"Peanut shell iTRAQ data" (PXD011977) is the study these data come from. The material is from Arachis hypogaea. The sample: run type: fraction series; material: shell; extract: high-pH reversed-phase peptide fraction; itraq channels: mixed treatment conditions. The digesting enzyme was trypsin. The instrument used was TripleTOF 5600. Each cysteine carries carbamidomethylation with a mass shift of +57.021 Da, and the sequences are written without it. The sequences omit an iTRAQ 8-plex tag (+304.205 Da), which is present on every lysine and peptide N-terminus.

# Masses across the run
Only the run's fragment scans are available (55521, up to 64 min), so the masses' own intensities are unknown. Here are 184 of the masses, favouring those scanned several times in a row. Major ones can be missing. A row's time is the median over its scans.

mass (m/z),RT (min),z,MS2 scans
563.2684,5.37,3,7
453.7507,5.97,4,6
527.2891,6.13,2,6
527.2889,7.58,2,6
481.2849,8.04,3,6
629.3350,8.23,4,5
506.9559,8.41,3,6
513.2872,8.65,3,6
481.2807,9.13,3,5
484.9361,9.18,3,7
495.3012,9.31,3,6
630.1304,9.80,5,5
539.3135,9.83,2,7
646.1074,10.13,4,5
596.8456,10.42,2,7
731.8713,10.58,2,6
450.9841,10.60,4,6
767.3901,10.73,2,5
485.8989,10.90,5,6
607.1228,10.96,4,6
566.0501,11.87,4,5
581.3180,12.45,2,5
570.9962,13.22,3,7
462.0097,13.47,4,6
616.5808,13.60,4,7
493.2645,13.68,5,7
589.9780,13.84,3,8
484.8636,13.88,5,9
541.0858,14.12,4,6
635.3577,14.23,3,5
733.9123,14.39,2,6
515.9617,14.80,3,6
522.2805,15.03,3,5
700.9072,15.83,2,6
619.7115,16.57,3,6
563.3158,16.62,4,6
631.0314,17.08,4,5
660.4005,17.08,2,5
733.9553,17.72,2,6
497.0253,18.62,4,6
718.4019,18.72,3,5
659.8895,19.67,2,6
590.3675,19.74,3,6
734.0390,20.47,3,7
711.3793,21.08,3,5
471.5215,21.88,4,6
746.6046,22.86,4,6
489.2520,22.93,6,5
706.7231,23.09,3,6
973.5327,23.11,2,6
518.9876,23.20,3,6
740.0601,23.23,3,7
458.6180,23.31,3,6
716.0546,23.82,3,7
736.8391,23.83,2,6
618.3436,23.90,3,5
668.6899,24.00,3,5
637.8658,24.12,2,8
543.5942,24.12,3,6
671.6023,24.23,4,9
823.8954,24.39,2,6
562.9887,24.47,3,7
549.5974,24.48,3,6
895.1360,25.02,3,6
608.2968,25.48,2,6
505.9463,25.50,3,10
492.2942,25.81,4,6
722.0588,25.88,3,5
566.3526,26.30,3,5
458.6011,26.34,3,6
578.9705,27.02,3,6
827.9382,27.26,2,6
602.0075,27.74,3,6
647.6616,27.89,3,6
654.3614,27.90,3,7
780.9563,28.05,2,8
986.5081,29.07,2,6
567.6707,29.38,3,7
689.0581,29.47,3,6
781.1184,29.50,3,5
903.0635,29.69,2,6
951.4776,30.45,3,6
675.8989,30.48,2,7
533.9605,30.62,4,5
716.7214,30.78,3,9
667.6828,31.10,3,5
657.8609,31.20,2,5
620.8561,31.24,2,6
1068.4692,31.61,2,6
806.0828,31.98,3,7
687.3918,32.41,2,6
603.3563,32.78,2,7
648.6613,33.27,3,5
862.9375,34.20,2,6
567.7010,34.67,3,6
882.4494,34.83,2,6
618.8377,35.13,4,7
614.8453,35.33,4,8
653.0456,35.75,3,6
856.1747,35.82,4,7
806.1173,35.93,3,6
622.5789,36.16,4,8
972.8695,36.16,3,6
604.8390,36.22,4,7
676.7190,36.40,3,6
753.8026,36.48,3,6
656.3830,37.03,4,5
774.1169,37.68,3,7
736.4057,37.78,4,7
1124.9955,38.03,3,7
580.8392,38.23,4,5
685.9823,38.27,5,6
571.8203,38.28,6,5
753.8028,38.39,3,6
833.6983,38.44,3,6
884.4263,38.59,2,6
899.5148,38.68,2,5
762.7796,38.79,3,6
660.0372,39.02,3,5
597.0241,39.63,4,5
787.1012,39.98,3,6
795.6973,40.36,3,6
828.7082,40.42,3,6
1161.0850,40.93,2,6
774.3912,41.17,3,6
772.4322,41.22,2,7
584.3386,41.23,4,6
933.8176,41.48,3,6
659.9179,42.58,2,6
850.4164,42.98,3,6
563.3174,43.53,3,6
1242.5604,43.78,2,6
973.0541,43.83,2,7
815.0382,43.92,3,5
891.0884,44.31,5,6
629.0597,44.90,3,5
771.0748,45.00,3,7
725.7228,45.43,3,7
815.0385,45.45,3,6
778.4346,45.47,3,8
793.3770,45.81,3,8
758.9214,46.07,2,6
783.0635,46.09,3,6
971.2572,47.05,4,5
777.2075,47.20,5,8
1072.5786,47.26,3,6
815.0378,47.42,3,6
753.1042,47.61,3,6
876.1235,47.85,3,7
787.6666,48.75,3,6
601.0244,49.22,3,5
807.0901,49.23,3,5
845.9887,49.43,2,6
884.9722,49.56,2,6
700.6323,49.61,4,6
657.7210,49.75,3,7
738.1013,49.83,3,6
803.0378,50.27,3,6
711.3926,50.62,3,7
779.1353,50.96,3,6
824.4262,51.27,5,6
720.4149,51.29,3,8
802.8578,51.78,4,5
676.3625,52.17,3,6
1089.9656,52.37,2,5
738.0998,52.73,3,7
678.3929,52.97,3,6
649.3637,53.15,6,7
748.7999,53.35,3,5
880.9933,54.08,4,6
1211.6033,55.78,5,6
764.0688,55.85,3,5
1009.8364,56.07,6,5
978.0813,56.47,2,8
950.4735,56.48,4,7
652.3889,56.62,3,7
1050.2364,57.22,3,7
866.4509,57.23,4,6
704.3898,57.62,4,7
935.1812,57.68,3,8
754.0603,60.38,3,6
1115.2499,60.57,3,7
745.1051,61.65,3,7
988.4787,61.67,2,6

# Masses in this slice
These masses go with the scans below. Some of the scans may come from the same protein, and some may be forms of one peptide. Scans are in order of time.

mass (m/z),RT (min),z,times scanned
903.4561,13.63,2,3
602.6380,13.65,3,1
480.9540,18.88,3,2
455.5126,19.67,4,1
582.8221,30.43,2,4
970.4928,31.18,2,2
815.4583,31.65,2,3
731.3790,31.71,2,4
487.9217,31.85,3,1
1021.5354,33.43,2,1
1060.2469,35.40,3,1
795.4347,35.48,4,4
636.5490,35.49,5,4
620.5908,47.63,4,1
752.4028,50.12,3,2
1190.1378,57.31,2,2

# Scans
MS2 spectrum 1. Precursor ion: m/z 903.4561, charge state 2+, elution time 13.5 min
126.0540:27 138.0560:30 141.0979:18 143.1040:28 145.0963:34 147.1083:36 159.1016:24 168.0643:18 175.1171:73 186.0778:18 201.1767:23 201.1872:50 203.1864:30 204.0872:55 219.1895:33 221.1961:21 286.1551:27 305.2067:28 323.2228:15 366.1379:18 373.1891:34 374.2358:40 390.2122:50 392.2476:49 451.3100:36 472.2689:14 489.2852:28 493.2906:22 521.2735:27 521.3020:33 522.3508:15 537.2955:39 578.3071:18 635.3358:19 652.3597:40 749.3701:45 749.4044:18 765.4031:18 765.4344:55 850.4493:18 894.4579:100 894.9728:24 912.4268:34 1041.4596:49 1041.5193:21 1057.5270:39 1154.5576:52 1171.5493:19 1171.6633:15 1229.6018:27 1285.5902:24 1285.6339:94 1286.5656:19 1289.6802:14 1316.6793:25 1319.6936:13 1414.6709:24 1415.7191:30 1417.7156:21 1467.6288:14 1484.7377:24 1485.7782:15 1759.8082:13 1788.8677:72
Putative peptide: SEGGNYELYVSQR
Match probability: 0.99
Not ruled out: none
Protein: TF-B3 domain-containing protein (Ahy_B06g086045, A0A444YWJ8)
Peaks accounted for: y7 (894.4579), y11 (1285.6339), y1 (175.1171), y6 (765.4344), b8 (1154.5576), y3 (390.2122), b1 (392.2476), b7 (1041.4596), b5 (749.3701), y8 (1057.5270), y3-NH3 (373.1891), b6 (912.4268), y4 (489.2852), y2-NH3 (286.1551), y12 (1414.6709), a2 (493.2906), b4 (635.3358), b3 (578.3071)

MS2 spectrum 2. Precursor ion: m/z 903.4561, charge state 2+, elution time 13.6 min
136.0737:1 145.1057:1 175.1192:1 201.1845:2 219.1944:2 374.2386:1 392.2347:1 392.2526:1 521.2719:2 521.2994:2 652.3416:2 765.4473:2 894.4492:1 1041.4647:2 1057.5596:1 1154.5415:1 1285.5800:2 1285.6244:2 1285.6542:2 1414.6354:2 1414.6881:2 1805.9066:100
The same precursor as scan 1 and at about the same time. Recurring here: that scan's b7, b8, y1 and y11.
Putative peptide: SEGGNYELYVSQR
Match probability: 0.90
Not ruled out: none
Protein: TF-B3 domain-containing protein (Ahy_B06g086045, A0A444YWJ8)
Peaks accounted for: y11 (1285.6244), y5 (652.3416), y12 (1414.6354), b7 (1041.4647), b1 (392.2347), b8 (1154.5415), parent-H2O^2 (894.4492), y1 (175.1192), immonium Y (136.0737)

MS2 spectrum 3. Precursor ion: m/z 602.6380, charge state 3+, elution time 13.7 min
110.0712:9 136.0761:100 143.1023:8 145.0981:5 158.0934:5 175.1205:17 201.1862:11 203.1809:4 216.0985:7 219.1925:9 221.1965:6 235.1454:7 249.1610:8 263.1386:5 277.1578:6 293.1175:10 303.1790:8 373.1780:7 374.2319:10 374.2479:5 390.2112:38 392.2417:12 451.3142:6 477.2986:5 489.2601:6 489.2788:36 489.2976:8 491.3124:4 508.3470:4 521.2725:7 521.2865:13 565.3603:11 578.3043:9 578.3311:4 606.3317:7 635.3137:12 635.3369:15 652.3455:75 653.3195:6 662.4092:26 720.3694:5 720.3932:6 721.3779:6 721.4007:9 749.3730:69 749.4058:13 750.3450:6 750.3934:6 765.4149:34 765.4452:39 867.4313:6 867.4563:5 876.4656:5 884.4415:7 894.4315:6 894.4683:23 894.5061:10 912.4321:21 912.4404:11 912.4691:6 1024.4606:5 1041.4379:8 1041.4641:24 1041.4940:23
Same neutral mass as scan 1, at another charge and at about the same time. The peaks in common include scan 1's b4, b5, b6, b7, y1, y3, y4 and y7.
Putative peptide: SEGGNYELYVSQR
Match probability: 0.99
Not ruled out: none
Protein: TF-B3 domain-containing protein (Ahy_B06g086045, A0A444YWJ8)
Peaks accounted for: immonium Y (136.0761), y5 (652.3455), b5 (749.3730), y3 (390.2112), y4 (489.2788), y6 (765.4149), b7 (1041.4641), y7 (894.4683), y1 (175.1205), b4 (635.3369), b2 (521.2865), y5-NH3 (635.3137), b1 (392.2417), b6 (912.4404), b3 (578.3043), y2 (303.1790), internal-SQ (216.0985), y3-NH3 (373.1780), a6 (884.4415), internal-YV-CO (235.1454), a5 (721.3779), b6-H2O (894.4315), y1-NH3 (158.0934), b7-NH3 (1024.4606), internal-YV (263.1386), y7-H2O (876.4656)

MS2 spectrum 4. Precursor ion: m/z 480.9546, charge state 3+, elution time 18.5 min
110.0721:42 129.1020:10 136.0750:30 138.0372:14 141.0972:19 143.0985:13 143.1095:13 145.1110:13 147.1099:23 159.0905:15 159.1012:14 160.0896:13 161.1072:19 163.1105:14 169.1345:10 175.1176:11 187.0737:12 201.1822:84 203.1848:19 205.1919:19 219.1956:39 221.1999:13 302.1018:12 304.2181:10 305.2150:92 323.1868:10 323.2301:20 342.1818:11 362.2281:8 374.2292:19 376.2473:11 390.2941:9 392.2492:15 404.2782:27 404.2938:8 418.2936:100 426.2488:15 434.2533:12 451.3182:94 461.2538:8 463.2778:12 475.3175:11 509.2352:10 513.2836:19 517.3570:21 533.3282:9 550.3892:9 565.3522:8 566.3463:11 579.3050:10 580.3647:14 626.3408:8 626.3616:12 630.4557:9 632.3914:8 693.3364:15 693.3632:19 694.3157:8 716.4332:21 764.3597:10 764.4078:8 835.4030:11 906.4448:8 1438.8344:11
Putative peptide: LPSNVLSPPGR
Match probability: 0.99
Not ruled out: none
Protein: ER membrane protein complex subunit 10 (Ahy_B04g073637, A0A444ZQW5)
Peaks accounted for: b1 (418.2936), intact tag (305.2150), b4 (716.4332), y5 (513.2836), y4 (426.2488), y6 (626.3616), y1 (175.1176), a1 (390.2941)

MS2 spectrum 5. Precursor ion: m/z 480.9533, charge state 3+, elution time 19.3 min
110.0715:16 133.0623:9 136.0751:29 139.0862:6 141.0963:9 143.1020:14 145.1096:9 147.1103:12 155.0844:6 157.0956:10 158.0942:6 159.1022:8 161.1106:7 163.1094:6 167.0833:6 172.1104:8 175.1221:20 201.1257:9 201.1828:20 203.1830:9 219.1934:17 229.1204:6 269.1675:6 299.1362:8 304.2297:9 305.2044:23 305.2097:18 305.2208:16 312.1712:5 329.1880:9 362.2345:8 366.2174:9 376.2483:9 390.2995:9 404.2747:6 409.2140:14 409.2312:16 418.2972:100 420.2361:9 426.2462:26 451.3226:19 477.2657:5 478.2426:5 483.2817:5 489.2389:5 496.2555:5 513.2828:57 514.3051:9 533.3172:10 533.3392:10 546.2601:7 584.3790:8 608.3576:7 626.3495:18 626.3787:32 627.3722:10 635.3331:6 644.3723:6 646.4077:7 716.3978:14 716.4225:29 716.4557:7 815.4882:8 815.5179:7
The same precursor as scan 4. Shared peaks include scan 4's b1, b4, y1, y4 and y5.
Putative peptide: LPSNVLSPPGR
Match probability: 0.99
Not ruled out: none
Protein: ER membrane protein complex subunit 10 (Ahy_B04g073637, A0A444ZQW5)
Peaks accounted for: b1 (418.2972), y5 (513.2828), b4 (716.4225), y4 (426.2462), y1 (175.1221), intact tag (305.2097), y4-NH3 (409.2140), y8^2 (420.2361), a1 (390.2995), y3 (329.1880), internal-PSN (299.1362), b5 (815.4882), b3-H2O (584.3790), y6-H2O (608.3576), y1-NH3 (158.0942), y3-NH3 (312.1712), y5-NH3 (496.2555)

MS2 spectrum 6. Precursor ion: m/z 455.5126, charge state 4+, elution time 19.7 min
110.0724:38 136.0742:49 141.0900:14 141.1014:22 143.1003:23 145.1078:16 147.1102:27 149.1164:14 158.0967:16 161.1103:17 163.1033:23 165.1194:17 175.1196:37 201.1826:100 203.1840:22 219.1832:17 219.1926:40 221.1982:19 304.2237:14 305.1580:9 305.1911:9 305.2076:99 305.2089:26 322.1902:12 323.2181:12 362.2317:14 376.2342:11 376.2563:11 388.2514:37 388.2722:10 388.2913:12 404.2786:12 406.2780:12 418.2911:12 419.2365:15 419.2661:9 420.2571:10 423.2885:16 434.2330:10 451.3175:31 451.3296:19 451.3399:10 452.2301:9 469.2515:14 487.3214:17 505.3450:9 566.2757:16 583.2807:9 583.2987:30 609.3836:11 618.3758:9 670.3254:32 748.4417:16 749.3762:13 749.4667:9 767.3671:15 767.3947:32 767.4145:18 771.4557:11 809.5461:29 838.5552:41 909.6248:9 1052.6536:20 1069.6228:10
Putative peptide: TKVDPSNFFR
Match probability: 0.99
Not ruled out: none
Protein: FAD-binding PCMH-type domain-containing protein (Ahy_Scaffold6g107927, A0A444WNX9)
Peaks accounted for: b2 (838.5552), y1 (175.1196), y5 (670.3254), y6 (767.3947), y4 (583.2987), b4 (1052.6536), y4-NH3 (566.2757), y3 (469.2515), y6-H2O (749.3762), y2 (322.1902), a3 (909.6248), y3-NH3 (452.2301), y2-NH3 (305.1580)

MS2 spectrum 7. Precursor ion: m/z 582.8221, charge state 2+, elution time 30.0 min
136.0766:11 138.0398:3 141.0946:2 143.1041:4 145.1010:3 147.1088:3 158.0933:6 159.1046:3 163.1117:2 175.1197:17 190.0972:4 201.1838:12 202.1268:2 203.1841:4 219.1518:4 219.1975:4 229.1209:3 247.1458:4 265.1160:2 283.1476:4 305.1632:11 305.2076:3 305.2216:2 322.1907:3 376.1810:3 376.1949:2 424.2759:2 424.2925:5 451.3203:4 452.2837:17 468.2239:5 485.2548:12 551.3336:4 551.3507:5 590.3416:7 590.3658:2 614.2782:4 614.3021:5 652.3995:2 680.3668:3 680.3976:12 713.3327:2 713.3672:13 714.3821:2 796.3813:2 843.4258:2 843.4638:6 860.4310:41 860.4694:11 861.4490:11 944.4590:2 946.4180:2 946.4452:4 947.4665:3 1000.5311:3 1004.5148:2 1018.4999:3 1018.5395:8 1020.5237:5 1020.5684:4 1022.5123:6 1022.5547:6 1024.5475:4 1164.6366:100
Putative peptide: FVTHSGGR
Match probability: 0.98
Not ruled out: none
Protein: AB hydrolase-1 domain-containing protein (Ahy_A06g027397, A0A445CNK0)
Peaks accounted for: b1 (452.2837), y1 (175.1197), y7 (713.3672), y1-NH3 (158.0933), b2 (551.3507), y6 (614.3021), y4 (376.1949), b3 (652.3995)

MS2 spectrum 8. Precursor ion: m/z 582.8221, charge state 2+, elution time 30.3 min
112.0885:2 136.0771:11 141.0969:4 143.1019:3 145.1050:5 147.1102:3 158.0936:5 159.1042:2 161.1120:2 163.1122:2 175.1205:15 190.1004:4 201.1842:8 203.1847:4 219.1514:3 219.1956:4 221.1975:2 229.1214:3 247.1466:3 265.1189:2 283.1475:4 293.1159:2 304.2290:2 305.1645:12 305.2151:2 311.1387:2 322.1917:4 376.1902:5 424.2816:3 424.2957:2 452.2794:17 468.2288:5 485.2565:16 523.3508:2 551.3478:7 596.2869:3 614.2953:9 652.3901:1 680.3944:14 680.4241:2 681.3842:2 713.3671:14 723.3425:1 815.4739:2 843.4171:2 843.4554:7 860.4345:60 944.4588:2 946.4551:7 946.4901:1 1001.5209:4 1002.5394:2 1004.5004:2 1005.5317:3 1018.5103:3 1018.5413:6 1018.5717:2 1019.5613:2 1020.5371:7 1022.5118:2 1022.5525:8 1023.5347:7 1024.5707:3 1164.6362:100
The same precursor as scan 7 and at about the same time. The peaks in common include scan 7's b1, b2, b3, y1, y4, y6 and y7.
Putative peptide: FVTHSGGR
Match probability: 0.98
Not ruled out: none
Protein: AB hydrolase-1 domain-containing protein (Ahy_A06g027397, A0A445CNK0)
Peaks accounted for: parent (1164.6362), b1 (452.2794), y1 (175.1205), y7 (713.3671), y6 (614.2953), b2 (551.3478), y1-NH3 (158.0936), y4 (376.1902), a1 (424.2816), y6-H2O (596.2869), a2 (523.3508), b3 (652.3901)

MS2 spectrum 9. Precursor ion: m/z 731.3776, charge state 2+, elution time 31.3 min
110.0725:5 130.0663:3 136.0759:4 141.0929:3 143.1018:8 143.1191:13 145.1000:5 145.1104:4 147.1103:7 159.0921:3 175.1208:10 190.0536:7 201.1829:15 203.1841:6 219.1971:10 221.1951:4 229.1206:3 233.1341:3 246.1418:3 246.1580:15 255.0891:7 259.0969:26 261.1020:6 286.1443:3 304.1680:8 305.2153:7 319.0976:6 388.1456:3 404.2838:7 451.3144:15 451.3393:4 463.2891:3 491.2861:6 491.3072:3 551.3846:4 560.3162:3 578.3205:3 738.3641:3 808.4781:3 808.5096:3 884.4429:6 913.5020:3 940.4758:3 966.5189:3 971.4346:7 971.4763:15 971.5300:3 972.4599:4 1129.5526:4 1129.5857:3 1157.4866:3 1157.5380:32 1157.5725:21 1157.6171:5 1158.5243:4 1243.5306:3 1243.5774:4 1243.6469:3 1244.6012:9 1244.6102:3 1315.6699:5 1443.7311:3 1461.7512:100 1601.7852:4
Putative peptide: WSFSGAFEAR
Match probability: 0.90
Not ruled out: none
Protein: Pyruvate kinase (Ahy_A02g005572, A0A445E7K7)
Peaks accounted for: parent (1461.7512), y2 (246.1580), y9 (971.4763), y1 (175.1208), intact tag (305.2153), b1 (491.2861), y8 (884.4429), b2 (578.3205), immonium W (159.0921), a1 (463.2891), b6 (940.4758), b2-H2O (560.3162)

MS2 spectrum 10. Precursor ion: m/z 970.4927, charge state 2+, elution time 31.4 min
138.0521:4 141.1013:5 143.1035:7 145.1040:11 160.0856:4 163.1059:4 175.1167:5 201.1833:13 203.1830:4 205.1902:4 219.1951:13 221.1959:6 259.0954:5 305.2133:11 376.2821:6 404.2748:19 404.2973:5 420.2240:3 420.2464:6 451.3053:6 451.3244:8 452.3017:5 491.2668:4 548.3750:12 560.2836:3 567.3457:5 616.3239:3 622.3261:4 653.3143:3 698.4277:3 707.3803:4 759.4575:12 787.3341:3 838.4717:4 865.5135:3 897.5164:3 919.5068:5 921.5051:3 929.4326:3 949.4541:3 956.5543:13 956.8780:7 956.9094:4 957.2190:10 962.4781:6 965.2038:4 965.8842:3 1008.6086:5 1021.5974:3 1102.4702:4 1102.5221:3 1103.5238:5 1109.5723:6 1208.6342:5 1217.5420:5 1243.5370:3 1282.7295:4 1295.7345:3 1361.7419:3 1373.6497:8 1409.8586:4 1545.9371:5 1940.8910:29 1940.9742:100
Putative peptide: VYGVDYFNQNFNR
Match probability: 0.90
Not ruled out: none
Protein: FAD-binding PCMH-type domain-containing protein (Ahy_Scaffold6g107927, A0A444WNX9)
Peaks accounted for: b1 (404.2748), intact tag (305.2133), y11 (1373.6497), a1 (376.2821), y9 (1217.5420), b2 (567.3457), y1 (175.1167), b5 (838.4717), y8 (1102.5221)

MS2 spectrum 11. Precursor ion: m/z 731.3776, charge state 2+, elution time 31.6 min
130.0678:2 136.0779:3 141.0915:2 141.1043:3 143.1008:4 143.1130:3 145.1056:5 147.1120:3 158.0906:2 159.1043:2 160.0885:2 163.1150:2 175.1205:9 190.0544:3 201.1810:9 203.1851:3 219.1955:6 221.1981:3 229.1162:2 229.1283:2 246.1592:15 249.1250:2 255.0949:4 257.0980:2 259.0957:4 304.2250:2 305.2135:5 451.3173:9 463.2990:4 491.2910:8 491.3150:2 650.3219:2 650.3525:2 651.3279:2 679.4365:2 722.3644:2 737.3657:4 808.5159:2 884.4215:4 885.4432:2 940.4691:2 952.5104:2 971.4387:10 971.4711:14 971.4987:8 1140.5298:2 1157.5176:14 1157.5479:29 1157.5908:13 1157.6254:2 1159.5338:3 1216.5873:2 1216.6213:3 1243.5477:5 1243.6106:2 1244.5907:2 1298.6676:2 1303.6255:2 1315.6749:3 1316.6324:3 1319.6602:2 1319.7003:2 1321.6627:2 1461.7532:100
The same precursor as scan 9 and at about the same time. Recurring here: that scan's b1, b6, y1, y2 and y9.
Putative peptide: WSFSGAFEAR
Match probability: 0.99
Not ruled out: none
Protein: Pyruvate kinase (Ahy_A02g005572, A0A445E7K7)
Peaks accounted for: y2 (246.1592), y9 (971.4711), y1 (175.1205), b1 (491.2910), intact tag (305.2135), a1 (463.2990), y8 (884.4215), y7 (737.3657), b6 (940.4691), b8 (1216.5873), y2-NH3 (229.1283), y1-NH3 (158.0906), parent-H2O^2 (722.3644), y6 (650.3219)

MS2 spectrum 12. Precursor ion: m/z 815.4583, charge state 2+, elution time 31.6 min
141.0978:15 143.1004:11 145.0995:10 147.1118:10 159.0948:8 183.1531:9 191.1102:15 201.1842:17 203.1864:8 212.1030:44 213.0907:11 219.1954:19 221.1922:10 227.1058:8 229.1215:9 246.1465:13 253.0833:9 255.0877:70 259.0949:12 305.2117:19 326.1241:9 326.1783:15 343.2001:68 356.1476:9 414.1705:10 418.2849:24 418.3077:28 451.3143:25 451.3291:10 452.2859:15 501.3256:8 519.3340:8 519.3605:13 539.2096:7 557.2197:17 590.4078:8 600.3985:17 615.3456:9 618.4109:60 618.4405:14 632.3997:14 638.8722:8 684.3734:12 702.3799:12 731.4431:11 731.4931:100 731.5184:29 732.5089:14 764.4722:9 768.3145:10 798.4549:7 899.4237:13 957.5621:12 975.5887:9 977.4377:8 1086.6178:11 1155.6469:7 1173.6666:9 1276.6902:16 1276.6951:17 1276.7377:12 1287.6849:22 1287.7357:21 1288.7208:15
Putative peptide: LTVIPEESNPNI
Match probability: 0.99
Not ruled out: none
Protein: PDZ domain-containing protein (Ahy_A06g027384, A0A445CNG7)
Peaks accounted for: b4 (731.4931), y3 (343.2001), b3 (618.4109), b9 (1287.6849), intact tag (305.2117), b3-H2O (600.3985), internal-PEESN (557.2197), y8 (899.4237), y2 (246.1465), b7 (1086.6178), b8 (1173.6666), internal-PEE (356.1476), y2-NH3 (229.1215), b2-H2O (501.3256), a3 (590.4078), b8-H2O (1155.6469)

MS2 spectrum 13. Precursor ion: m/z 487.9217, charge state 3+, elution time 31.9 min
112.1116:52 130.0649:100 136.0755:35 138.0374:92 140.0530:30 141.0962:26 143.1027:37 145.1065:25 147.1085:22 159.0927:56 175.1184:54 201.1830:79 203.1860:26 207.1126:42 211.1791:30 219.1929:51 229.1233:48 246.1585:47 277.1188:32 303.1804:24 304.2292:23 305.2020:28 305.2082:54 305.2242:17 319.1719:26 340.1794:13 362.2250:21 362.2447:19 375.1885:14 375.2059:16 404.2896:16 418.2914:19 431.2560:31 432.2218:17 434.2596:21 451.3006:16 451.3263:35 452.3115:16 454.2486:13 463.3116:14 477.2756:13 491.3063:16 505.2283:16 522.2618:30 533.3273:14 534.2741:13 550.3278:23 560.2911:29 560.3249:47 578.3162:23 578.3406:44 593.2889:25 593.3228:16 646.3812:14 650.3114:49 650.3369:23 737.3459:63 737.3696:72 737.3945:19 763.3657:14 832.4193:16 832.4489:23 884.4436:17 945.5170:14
Same neutral mass as scan 9, at another charge. Recurring here: scan 9's b2, y1, y2 and y8.
Putative peptide: WSFSGAFEAR
Match probability: 0.99
Not ruled out: none
Protein: Pyruvate kinase (Ahy_A02g005572, A0A445E7K7)
Peaks accounted for: y7 (737.3459), immonium W (159.0927), y1 (175.1184), y2 (246.1585), y4 (522.2618), a2 (550.3278), y6 (650.3369), b2 (578.3162), y8 (884.4436), y3 (375.2059)

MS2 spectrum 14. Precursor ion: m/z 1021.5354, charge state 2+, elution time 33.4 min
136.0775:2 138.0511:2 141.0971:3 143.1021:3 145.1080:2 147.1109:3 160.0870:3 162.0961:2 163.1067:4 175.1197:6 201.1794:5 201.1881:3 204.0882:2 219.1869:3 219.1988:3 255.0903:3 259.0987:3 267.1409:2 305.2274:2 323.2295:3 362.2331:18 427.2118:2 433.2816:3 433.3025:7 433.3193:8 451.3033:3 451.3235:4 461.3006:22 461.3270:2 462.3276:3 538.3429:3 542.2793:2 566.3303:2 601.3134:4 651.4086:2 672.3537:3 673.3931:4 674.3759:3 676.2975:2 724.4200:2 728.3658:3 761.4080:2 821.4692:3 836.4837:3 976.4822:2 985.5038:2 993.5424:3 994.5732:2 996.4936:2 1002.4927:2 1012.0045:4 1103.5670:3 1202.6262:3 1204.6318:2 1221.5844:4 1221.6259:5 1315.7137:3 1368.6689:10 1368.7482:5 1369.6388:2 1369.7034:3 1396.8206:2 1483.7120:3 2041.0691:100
Putative peptide: GVPDFPQCGFSSLAVR picked at isotope +1
Match probability: 0.85
Not ruled out: none
Protein: Glutaredoxin (Q1PCR8)
Peaks accounted for: b2 (461.3006), b1 (362.2331), y12 (1368.6689), a2 (433.3025), y1 (175.1197), y11 (1221.5844), b4 (673.3931), parent-H2O^2 (1012.0045), y13 (1483.7120), y9 (996.4936)

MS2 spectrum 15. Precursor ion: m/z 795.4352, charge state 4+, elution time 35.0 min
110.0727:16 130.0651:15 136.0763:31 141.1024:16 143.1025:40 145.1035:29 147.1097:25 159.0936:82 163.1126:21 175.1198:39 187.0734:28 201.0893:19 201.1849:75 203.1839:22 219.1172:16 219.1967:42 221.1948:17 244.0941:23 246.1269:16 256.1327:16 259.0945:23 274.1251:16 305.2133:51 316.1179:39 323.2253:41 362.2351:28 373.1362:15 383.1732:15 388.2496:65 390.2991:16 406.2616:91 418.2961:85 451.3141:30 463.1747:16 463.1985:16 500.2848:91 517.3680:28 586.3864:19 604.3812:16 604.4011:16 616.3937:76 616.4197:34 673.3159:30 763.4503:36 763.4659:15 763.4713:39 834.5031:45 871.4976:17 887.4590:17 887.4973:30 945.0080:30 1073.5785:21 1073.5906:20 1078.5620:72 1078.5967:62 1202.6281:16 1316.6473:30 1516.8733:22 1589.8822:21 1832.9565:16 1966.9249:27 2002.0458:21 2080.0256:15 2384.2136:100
Putative peptide: TPIFAEDVLGGEEGEGELVKPVER
Match probability: 0.90
Not ruled out: none
Protein: ER membrane protein complex subunit 10 (Ahy_B04g073637, A0A444ZQW5)
Peaks accounted for: y4 (500.2848), b1 (406.2616), b3 (616.3937), b7 (1078.5620), intact tag (305.2133), b5 (834.5031), y1 (175.1198), internal-PIFAED (673.3159), y15^2 (945.0080), internal-GGE (244.0941), y11 (1516.8733), y16 (2002.0458), internal-GGEE (373.1362), b4 (763.4659)

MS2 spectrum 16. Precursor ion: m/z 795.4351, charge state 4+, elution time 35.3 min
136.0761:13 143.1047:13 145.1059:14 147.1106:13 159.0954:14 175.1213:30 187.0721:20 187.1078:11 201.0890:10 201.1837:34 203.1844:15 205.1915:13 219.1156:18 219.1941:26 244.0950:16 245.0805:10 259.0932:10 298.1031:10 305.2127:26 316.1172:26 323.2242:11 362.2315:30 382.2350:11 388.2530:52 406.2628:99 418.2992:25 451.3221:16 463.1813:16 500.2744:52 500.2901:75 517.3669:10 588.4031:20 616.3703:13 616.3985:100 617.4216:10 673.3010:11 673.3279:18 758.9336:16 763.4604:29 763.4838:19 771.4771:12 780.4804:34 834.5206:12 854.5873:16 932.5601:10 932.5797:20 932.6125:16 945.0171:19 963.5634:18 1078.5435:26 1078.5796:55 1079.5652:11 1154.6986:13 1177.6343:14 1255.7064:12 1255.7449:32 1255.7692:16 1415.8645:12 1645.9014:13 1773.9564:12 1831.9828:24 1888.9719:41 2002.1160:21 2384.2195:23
Same precursor as scan 15 and at about the same time. The peaks in common include that scan's b1, b3, b4, b7, y1, y4 and y15^2.
Putative peptide: TPIFAEDVLGGEEGEGELVKPVER
Match probability: 0.99
Not ruled out: none
Protein: ER membrane protein complex subunit 10 (Ahy_B04g073637, A0A444ZQW5)
Peaks accounted for: b3 (616.3985), b1 (406.2628), y4 (500.2901), b7 (1078.5796), y15 (1888.9719), y1 (175.1213), b4 (763.4604), intact tag (305.2127), internal-AED (316.1172), y14 (1831.9828), y5 (932.5797), internal-GE (187.0721), a3 (588.4031), y15^2 (945.0171), b6 (963.5634), internal-FA (219.1156), internal-FAED (463.1813), y11^2 (758.9336), internal-GGE (244.0950), y8-H2O (1255.7692), b8 (1177.6343), y12 (1645.9014), internal-AE (201.0890), internal-AED-H2O (298.1031), internal-EE (259.0932)

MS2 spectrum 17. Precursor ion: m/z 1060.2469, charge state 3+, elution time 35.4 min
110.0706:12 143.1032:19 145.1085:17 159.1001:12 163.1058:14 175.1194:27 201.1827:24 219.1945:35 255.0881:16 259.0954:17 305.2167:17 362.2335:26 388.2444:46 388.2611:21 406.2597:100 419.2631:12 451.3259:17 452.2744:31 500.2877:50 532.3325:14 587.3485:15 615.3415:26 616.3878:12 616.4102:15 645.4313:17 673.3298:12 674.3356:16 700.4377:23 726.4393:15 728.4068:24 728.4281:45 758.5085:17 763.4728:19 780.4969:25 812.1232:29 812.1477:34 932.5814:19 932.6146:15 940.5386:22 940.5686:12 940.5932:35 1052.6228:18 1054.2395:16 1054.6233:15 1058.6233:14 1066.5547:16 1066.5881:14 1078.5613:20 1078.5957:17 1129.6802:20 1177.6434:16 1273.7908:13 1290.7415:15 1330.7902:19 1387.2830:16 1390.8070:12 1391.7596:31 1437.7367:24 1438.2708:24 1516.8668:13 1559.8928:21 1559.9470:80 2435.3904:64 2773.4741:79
Same neutral mass as scan 15, at another charge and at about the same time. Recurring here: that scan's b1, b3, b4, b7, y1, y4 and y11.
Putative peptide: TPIFAEDVLGGEEGEGELVKPVER
Match probability: 0.99
Not ruled out: none
Protein: ER membrane protein complex subunit 10 (Ahy_B04g073637, A0A444ZQW5)
Peaks accounted for: b1 (406.2597), y23 (2773.4741), y4 (500.2877), y1 (175.1194), b22^2 (1438.2708), b7 (1078.5613), y5 (932.5814), y9 (1330.7902), b4 (763.4728), parent-H2O^3 (1054.2395), b8 (1177.6434), b9 (1290.7415), y8 (1273.7908), y11 (1516.8668), b3 (616.3878)

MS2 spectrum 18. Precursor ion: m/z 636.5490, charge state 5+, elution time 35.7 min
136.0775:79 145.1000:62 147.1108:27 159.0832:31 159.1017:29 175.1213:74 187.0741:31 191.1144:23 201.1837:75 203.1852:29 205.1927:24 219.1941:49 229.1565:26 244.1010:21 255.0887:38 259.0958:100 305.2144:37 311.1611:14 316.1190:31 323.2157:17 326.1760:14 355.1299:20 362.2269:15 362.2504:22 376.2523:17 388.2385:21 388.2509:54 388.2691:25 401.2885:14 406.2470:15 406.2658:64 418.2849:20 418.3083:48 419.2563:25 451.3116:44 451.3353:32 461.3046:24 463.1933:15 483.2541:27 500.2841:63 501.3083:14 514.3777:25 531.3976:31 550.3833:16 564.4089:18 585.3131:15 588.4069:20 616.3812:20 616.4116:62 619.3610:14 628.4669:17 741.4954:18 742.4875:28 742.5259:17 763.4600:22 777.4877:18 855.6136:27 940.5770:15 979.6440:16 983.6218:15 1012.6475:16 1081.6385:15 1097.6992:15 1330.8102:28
Same neutral mass as scan 16, in a different charge state and at about the same time. Shared peaks include that scan's b1, b3, b4, y1 and y4.
Putative peptide: TPIFAEDVLGGEEGEGELVKPVER
Match probability: 0.60
Not ruled out: none
Protein: ER membrane protein complex subunit 10 (Ahy_B04g073637, A0A444ZQW5), if the peptide is right
Peaks accounted for: y1 (175.1213), b1 (406.2658), y4 (500.2841), b3 (616.4116), intact tag (305.2144), y9 (1330.8102), y4-NH3 (483.2541), b4 (763.4600), a3 (588.4069)

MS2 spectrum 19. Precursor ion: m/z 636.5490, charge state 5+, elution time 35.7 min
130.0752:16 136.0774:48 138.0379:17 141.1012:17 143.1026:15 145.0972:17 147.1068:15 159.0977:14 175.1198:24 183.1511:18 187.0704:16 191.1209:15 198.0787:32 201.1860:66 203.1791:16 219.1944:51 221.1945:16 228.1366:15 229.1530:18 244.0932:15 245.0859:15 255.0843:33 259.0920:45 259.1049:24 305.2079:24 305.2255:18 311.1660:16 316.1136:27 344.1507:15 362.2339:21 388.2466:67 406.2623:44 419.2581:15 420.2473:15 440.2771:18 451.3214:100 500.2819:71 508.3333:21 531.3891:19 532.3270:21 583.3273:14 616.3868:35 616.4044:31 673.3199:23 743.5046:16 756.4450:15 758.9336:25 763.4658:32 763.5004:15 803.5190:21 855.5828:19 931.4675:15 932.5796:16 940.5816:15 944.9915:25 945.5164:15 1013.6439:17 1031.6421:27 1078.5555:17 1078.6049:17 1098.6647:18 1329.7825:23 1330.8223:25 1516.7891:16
Same neutral mass as scan 16, at another charge and at about the same time. The peaks in common include that scan's b1, b3, b4, b7, y1, y4, y5 and y11^2.
Putative peptide: TPIFAEDVLGGEEGEGELVKPVER
Match probability: 0.90
Not ruled out: none
Protein: ER membrane protein complex subunit 10 (Ahy_B04g073637, A0A444ZQW5)
Peaks accounted for: y4 (500.2819), b1 (406.2623), b4 (763.4658), b3 (616.4044), y6 (1031.6421), internal-AED (316.1136), y9 (1330.8223), y11^2 (758.9336), y15^2 (944.9915), y1 (175.1198), internal-PIFAED (673.3199), b7 (1078.5555), y6-H2O (1013.6439), y5 (932.5796), internal-GGE (244.0932), b6-H2O (945.5164)

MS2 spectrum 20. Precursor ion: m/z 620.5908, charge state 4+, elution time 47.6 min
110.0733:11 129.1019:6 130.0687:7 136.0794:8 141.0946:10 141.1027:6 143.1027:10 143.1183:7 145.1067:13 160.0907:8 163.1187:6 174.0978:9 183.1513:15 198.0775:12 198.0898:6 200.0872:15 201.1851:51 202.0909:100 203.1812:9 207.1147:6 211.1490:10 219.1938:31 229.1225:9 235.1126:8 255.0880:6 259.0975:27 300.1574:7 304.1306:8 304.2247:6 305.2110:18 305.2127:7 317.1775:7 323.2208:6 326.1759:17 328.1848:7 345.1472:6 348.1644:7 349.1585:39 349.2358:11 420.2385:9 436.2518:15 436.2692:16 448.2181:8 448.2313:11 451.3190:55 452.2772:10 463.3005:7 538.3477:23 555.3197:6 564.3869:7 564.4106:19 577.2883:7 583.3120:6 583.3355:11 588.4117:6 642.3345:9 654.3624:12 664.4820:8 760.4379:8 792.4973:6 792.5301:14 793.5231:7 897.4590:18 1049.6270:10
Putative peptide: MFAADGLSFSVPIDSVSK
Match probability: 0.90
Not ruled out: none
Protein: PDZ domain-containing protein (Ahy_A06g027384, A0A445CNG7)
Peaks accounted for: y1 (451.3190), y2 (538.3477), b6 (897.4590), b1 (436.2518), b3 (654.3624), y7 (1049.6270), y5^2 (420.2385), intact tag (305.2127), b2 (583.3120), a2 (555.3197)

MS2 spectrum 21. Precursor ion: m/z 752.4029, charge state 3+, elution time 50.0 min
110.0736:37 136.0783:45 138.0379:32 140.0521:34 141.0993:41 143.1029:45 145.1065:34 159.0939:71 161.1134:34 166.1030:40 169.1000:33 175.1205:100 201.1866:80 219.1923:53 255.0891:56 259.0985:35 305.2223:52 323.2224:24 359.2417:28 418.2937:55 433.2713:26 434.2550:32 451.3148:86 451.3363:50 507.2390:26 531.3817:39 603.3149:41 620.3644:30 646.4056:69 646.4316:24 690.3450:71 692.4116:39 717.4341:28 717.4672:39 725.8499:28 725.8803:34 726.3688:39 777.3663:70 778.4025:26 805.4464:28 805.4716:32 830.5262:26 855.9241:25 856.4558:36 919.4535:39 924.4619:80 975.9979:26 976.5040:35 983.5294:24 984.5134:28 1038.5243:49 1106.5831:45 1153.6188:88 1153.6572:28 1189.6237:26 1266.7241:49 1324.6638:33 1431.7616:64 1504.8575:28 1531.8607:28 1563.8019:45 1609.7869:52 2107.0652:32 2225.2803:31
Putative peptide: LLDRESMGEDLFWAIR
Match probability: 0.99
Not ruled out: none
Protein: FAD-binding PCMH-type domain-containing protein (Ahy_Scaffold6g107927, A0A444WNX9)
Peaks accounted for: y1 (175.1205), immonium W (159.0939), b3 (646.4056), b1 (418.2937), y13 (1609.7869), y9 (1106.5831), b11 (1563.8019), y15^2 (919.4535), b2 (531.3817), b14-NH3^2+i (976.5040), y6 (805.4716), b10^2 (725.8499), y3 (359.2417), b14^2 (984.5134), b8-NH3 (1189.6237), b14-NH3^2 (975.9979), b12^2 (855.9241)

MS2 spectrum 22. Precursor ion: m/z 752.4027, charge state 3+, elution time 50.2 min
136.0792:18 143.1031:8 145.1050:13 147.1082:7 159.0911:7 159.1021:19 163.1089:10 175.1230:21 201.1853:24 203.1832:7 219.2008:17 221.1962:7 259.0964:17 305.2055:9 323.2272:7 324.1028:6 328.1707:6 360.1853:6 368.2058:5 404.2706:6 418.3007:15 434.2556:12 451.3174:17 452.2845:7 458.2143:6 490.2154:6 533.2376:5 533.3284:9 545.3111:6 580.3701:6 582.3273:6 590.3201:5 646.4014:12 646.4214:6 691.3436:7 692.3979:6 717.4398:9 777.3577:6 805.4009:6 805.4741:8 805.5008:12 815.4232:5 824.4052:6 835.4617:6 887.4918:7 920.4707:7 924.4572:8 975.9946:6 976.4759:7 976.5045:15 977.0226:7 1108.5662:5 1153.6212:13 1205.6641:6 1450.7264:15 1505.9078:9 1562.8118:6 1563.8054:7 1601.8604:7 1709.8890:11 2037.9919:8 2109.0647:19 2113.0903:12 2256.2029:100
The same precursor as scan 21 and at about the same time. Shared peaks include that scan's b1, b3, b11, y1 and y6.
Putative peptide: LLDRESMGEDLFWAIR
Match probability: 0.90
Not ruled out: none
Protein: FAD-binding PCMH-type domain-containing protein (Ahy_Scaffold6g107927, A0A444WNX9)
Peaks accounted for: y1 (175.1230), b1 (418.3007), b10 (1450.7264), b3 (646.4014), y6 (805.4741), immonium W (159.0911), b11 (1563.8054), y4 (545.3111), y5 (692.3979), b14-NH3^2 (975.9946), y13^2 (805.4009)

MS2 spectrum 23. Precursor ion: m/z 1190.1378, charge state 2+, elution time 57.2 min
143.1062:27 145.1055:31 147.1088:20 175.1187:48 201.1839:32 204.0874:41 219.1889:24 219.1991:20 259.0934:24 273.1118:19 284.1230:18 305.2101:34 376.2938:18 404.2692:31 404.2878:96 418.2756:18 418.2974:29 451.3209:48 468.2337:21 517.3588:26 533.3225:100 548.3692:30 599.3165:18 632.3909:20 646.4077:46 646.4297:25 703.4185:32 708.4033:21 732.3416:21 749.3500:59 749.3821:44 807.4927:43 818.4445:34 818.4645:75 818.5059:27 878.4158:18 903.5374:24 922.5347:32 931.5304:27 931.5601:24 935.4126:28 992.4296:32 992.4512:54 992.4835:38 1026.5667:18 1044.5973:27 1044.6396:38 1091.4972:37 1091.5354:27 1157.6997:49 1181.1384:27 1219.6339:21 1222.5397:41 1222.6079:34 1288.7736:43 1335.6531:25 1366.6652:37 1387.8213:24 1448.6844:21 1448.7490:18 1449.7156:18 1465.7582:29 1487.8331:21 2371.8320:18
Putative peptide: VELGDILLMVGGEPQSFDR
Match probability: 0.99
Not ruled out: none
Protein: Arginine biosynthesis bifunctional protein ArgJ, chloroplastic (Ahy_A02g008149, A0A445EE38)
Peaks accounted for: b2 (533.3225), b1 (404.2878), b5 (818.4645), y6 (749.3500), y9 (992.4512), b8 (1157.6997), y1 (175.1187), b3 (646.4077), b9 (1288.7736), y11 (1222.5397), b7 (1044.6396), y10 (1091.4972), intact tag (305.2101), b4 (703.4185), y8 (935.4126), b6 (931.5304), parent-H2O^2 (1181.1384), y12 (1335.6531), b10 (1387.8213), y6-NH3 (732.3416), y13 (1448.7490), internal-GEP (284.1230), y7 (878.4158)

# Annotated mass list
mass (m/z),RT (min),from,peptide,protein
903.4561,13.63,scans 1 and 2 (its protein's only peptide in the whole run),SEGGNYELYVSQR,TF-B3 domain-containing protein (A0A444YWJ8) (rests on one peptide)
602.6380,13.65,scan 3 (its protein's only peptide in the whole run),SEGGNYELYVSQR,TF-B3 domain-containing protein (A0A444YWJ8) (rests on one peptide)
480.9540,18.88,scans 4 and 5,LPSNVLSPPGR,ER membrane protein complex subunit 10 (A0A444ZQW5)
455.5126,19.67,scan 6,TKVDPSNFFR,FAD-binding PCMH-type domain-containing protein (A0A444WNX9)
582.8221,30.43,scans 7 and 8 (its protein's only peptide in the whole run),FVTHSGGR,AB hydrolase-1 domain-containing protein (A0A445CNK0) (rests on one peptide)
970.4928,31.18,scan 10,VYGVDYFNQNFNR,FAD-binding PCMH-type domain-containing protein (A0A444WNX9)
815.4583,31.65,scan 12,LTVIPEESNPNI,PDZ domain-containing protein (A0A445CNG7)
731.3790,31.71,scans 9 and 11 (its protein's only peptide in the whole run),WSFSGAFEAR,Pyruvate kinase (A0A445E7K7) (rests on one peptide)
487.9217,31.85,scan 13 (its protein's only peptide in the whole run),WSFSGAFEAR,Pyruvate kinase (A0A445E7K7) (rests on one peptide)
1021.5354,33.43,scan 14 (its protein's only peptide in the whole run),GVPDFPQCGFSSLAVR picked at isotope +1,Glutaredoxin (Q1PCR8) (rests on one peptide)
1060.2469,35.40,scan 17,TPIFAEDVLGGEEGEGELVKPVER,ER membrane protein complex subunit 10 (A0A444ZQW5)
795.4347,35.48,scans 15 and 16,TPIFAEDVLGGEEGEGELVKPVER,ER membrane protein complex subunit 10 (A0A444ZQW5)
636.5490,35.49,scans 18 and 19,TPIFAEDVLGGEEGEGELVKPVER,ER membrane protein complex subunit 10 (A0A444ZQW5)
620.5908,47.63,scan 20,MFAADGLSFSVPIDSVSK,PDZ domain-containing protein (A0A445CNG7)
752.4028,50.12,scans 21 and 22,LLDRESMGEDLFWAIR,FAD-binding PCMH-type domain-containing protein (A0A444WNX9)
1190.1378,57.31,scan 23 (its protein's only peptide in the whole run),VELGDILLMVGGEPQSFDR,"Arginine biosynthesis bifunctional protein ArgJ, chloroplastic (A0A445EE38) (rests on one peptide)"

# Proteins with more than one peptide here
- Scans 4, 5, 15, 16, 17 and 19: 2 peptides of ER membrane protein complex subunit 10 (Ahy_B04g073637, A0A444ZQW5). These scans cover residues 134-144 and 214-237 of its 296 residues. Scan 18 may belong here too.
- Scans 6, 10, 21 and 22: 3 peptides of FAD-binding PCMH-type domain-containing protein (Ahy_Scaffold6g107927, A0A444WNX9). These scans cover residues 228-243, 509-521 and 527-536 of its 546 residues.
- Scans 12 and 20: 2 peptides of PDZ domain-containing protein (Ahy_A06g027384, A0A445CNG7). These scans cover residues 291-308 and 415-426 of its 426 residues.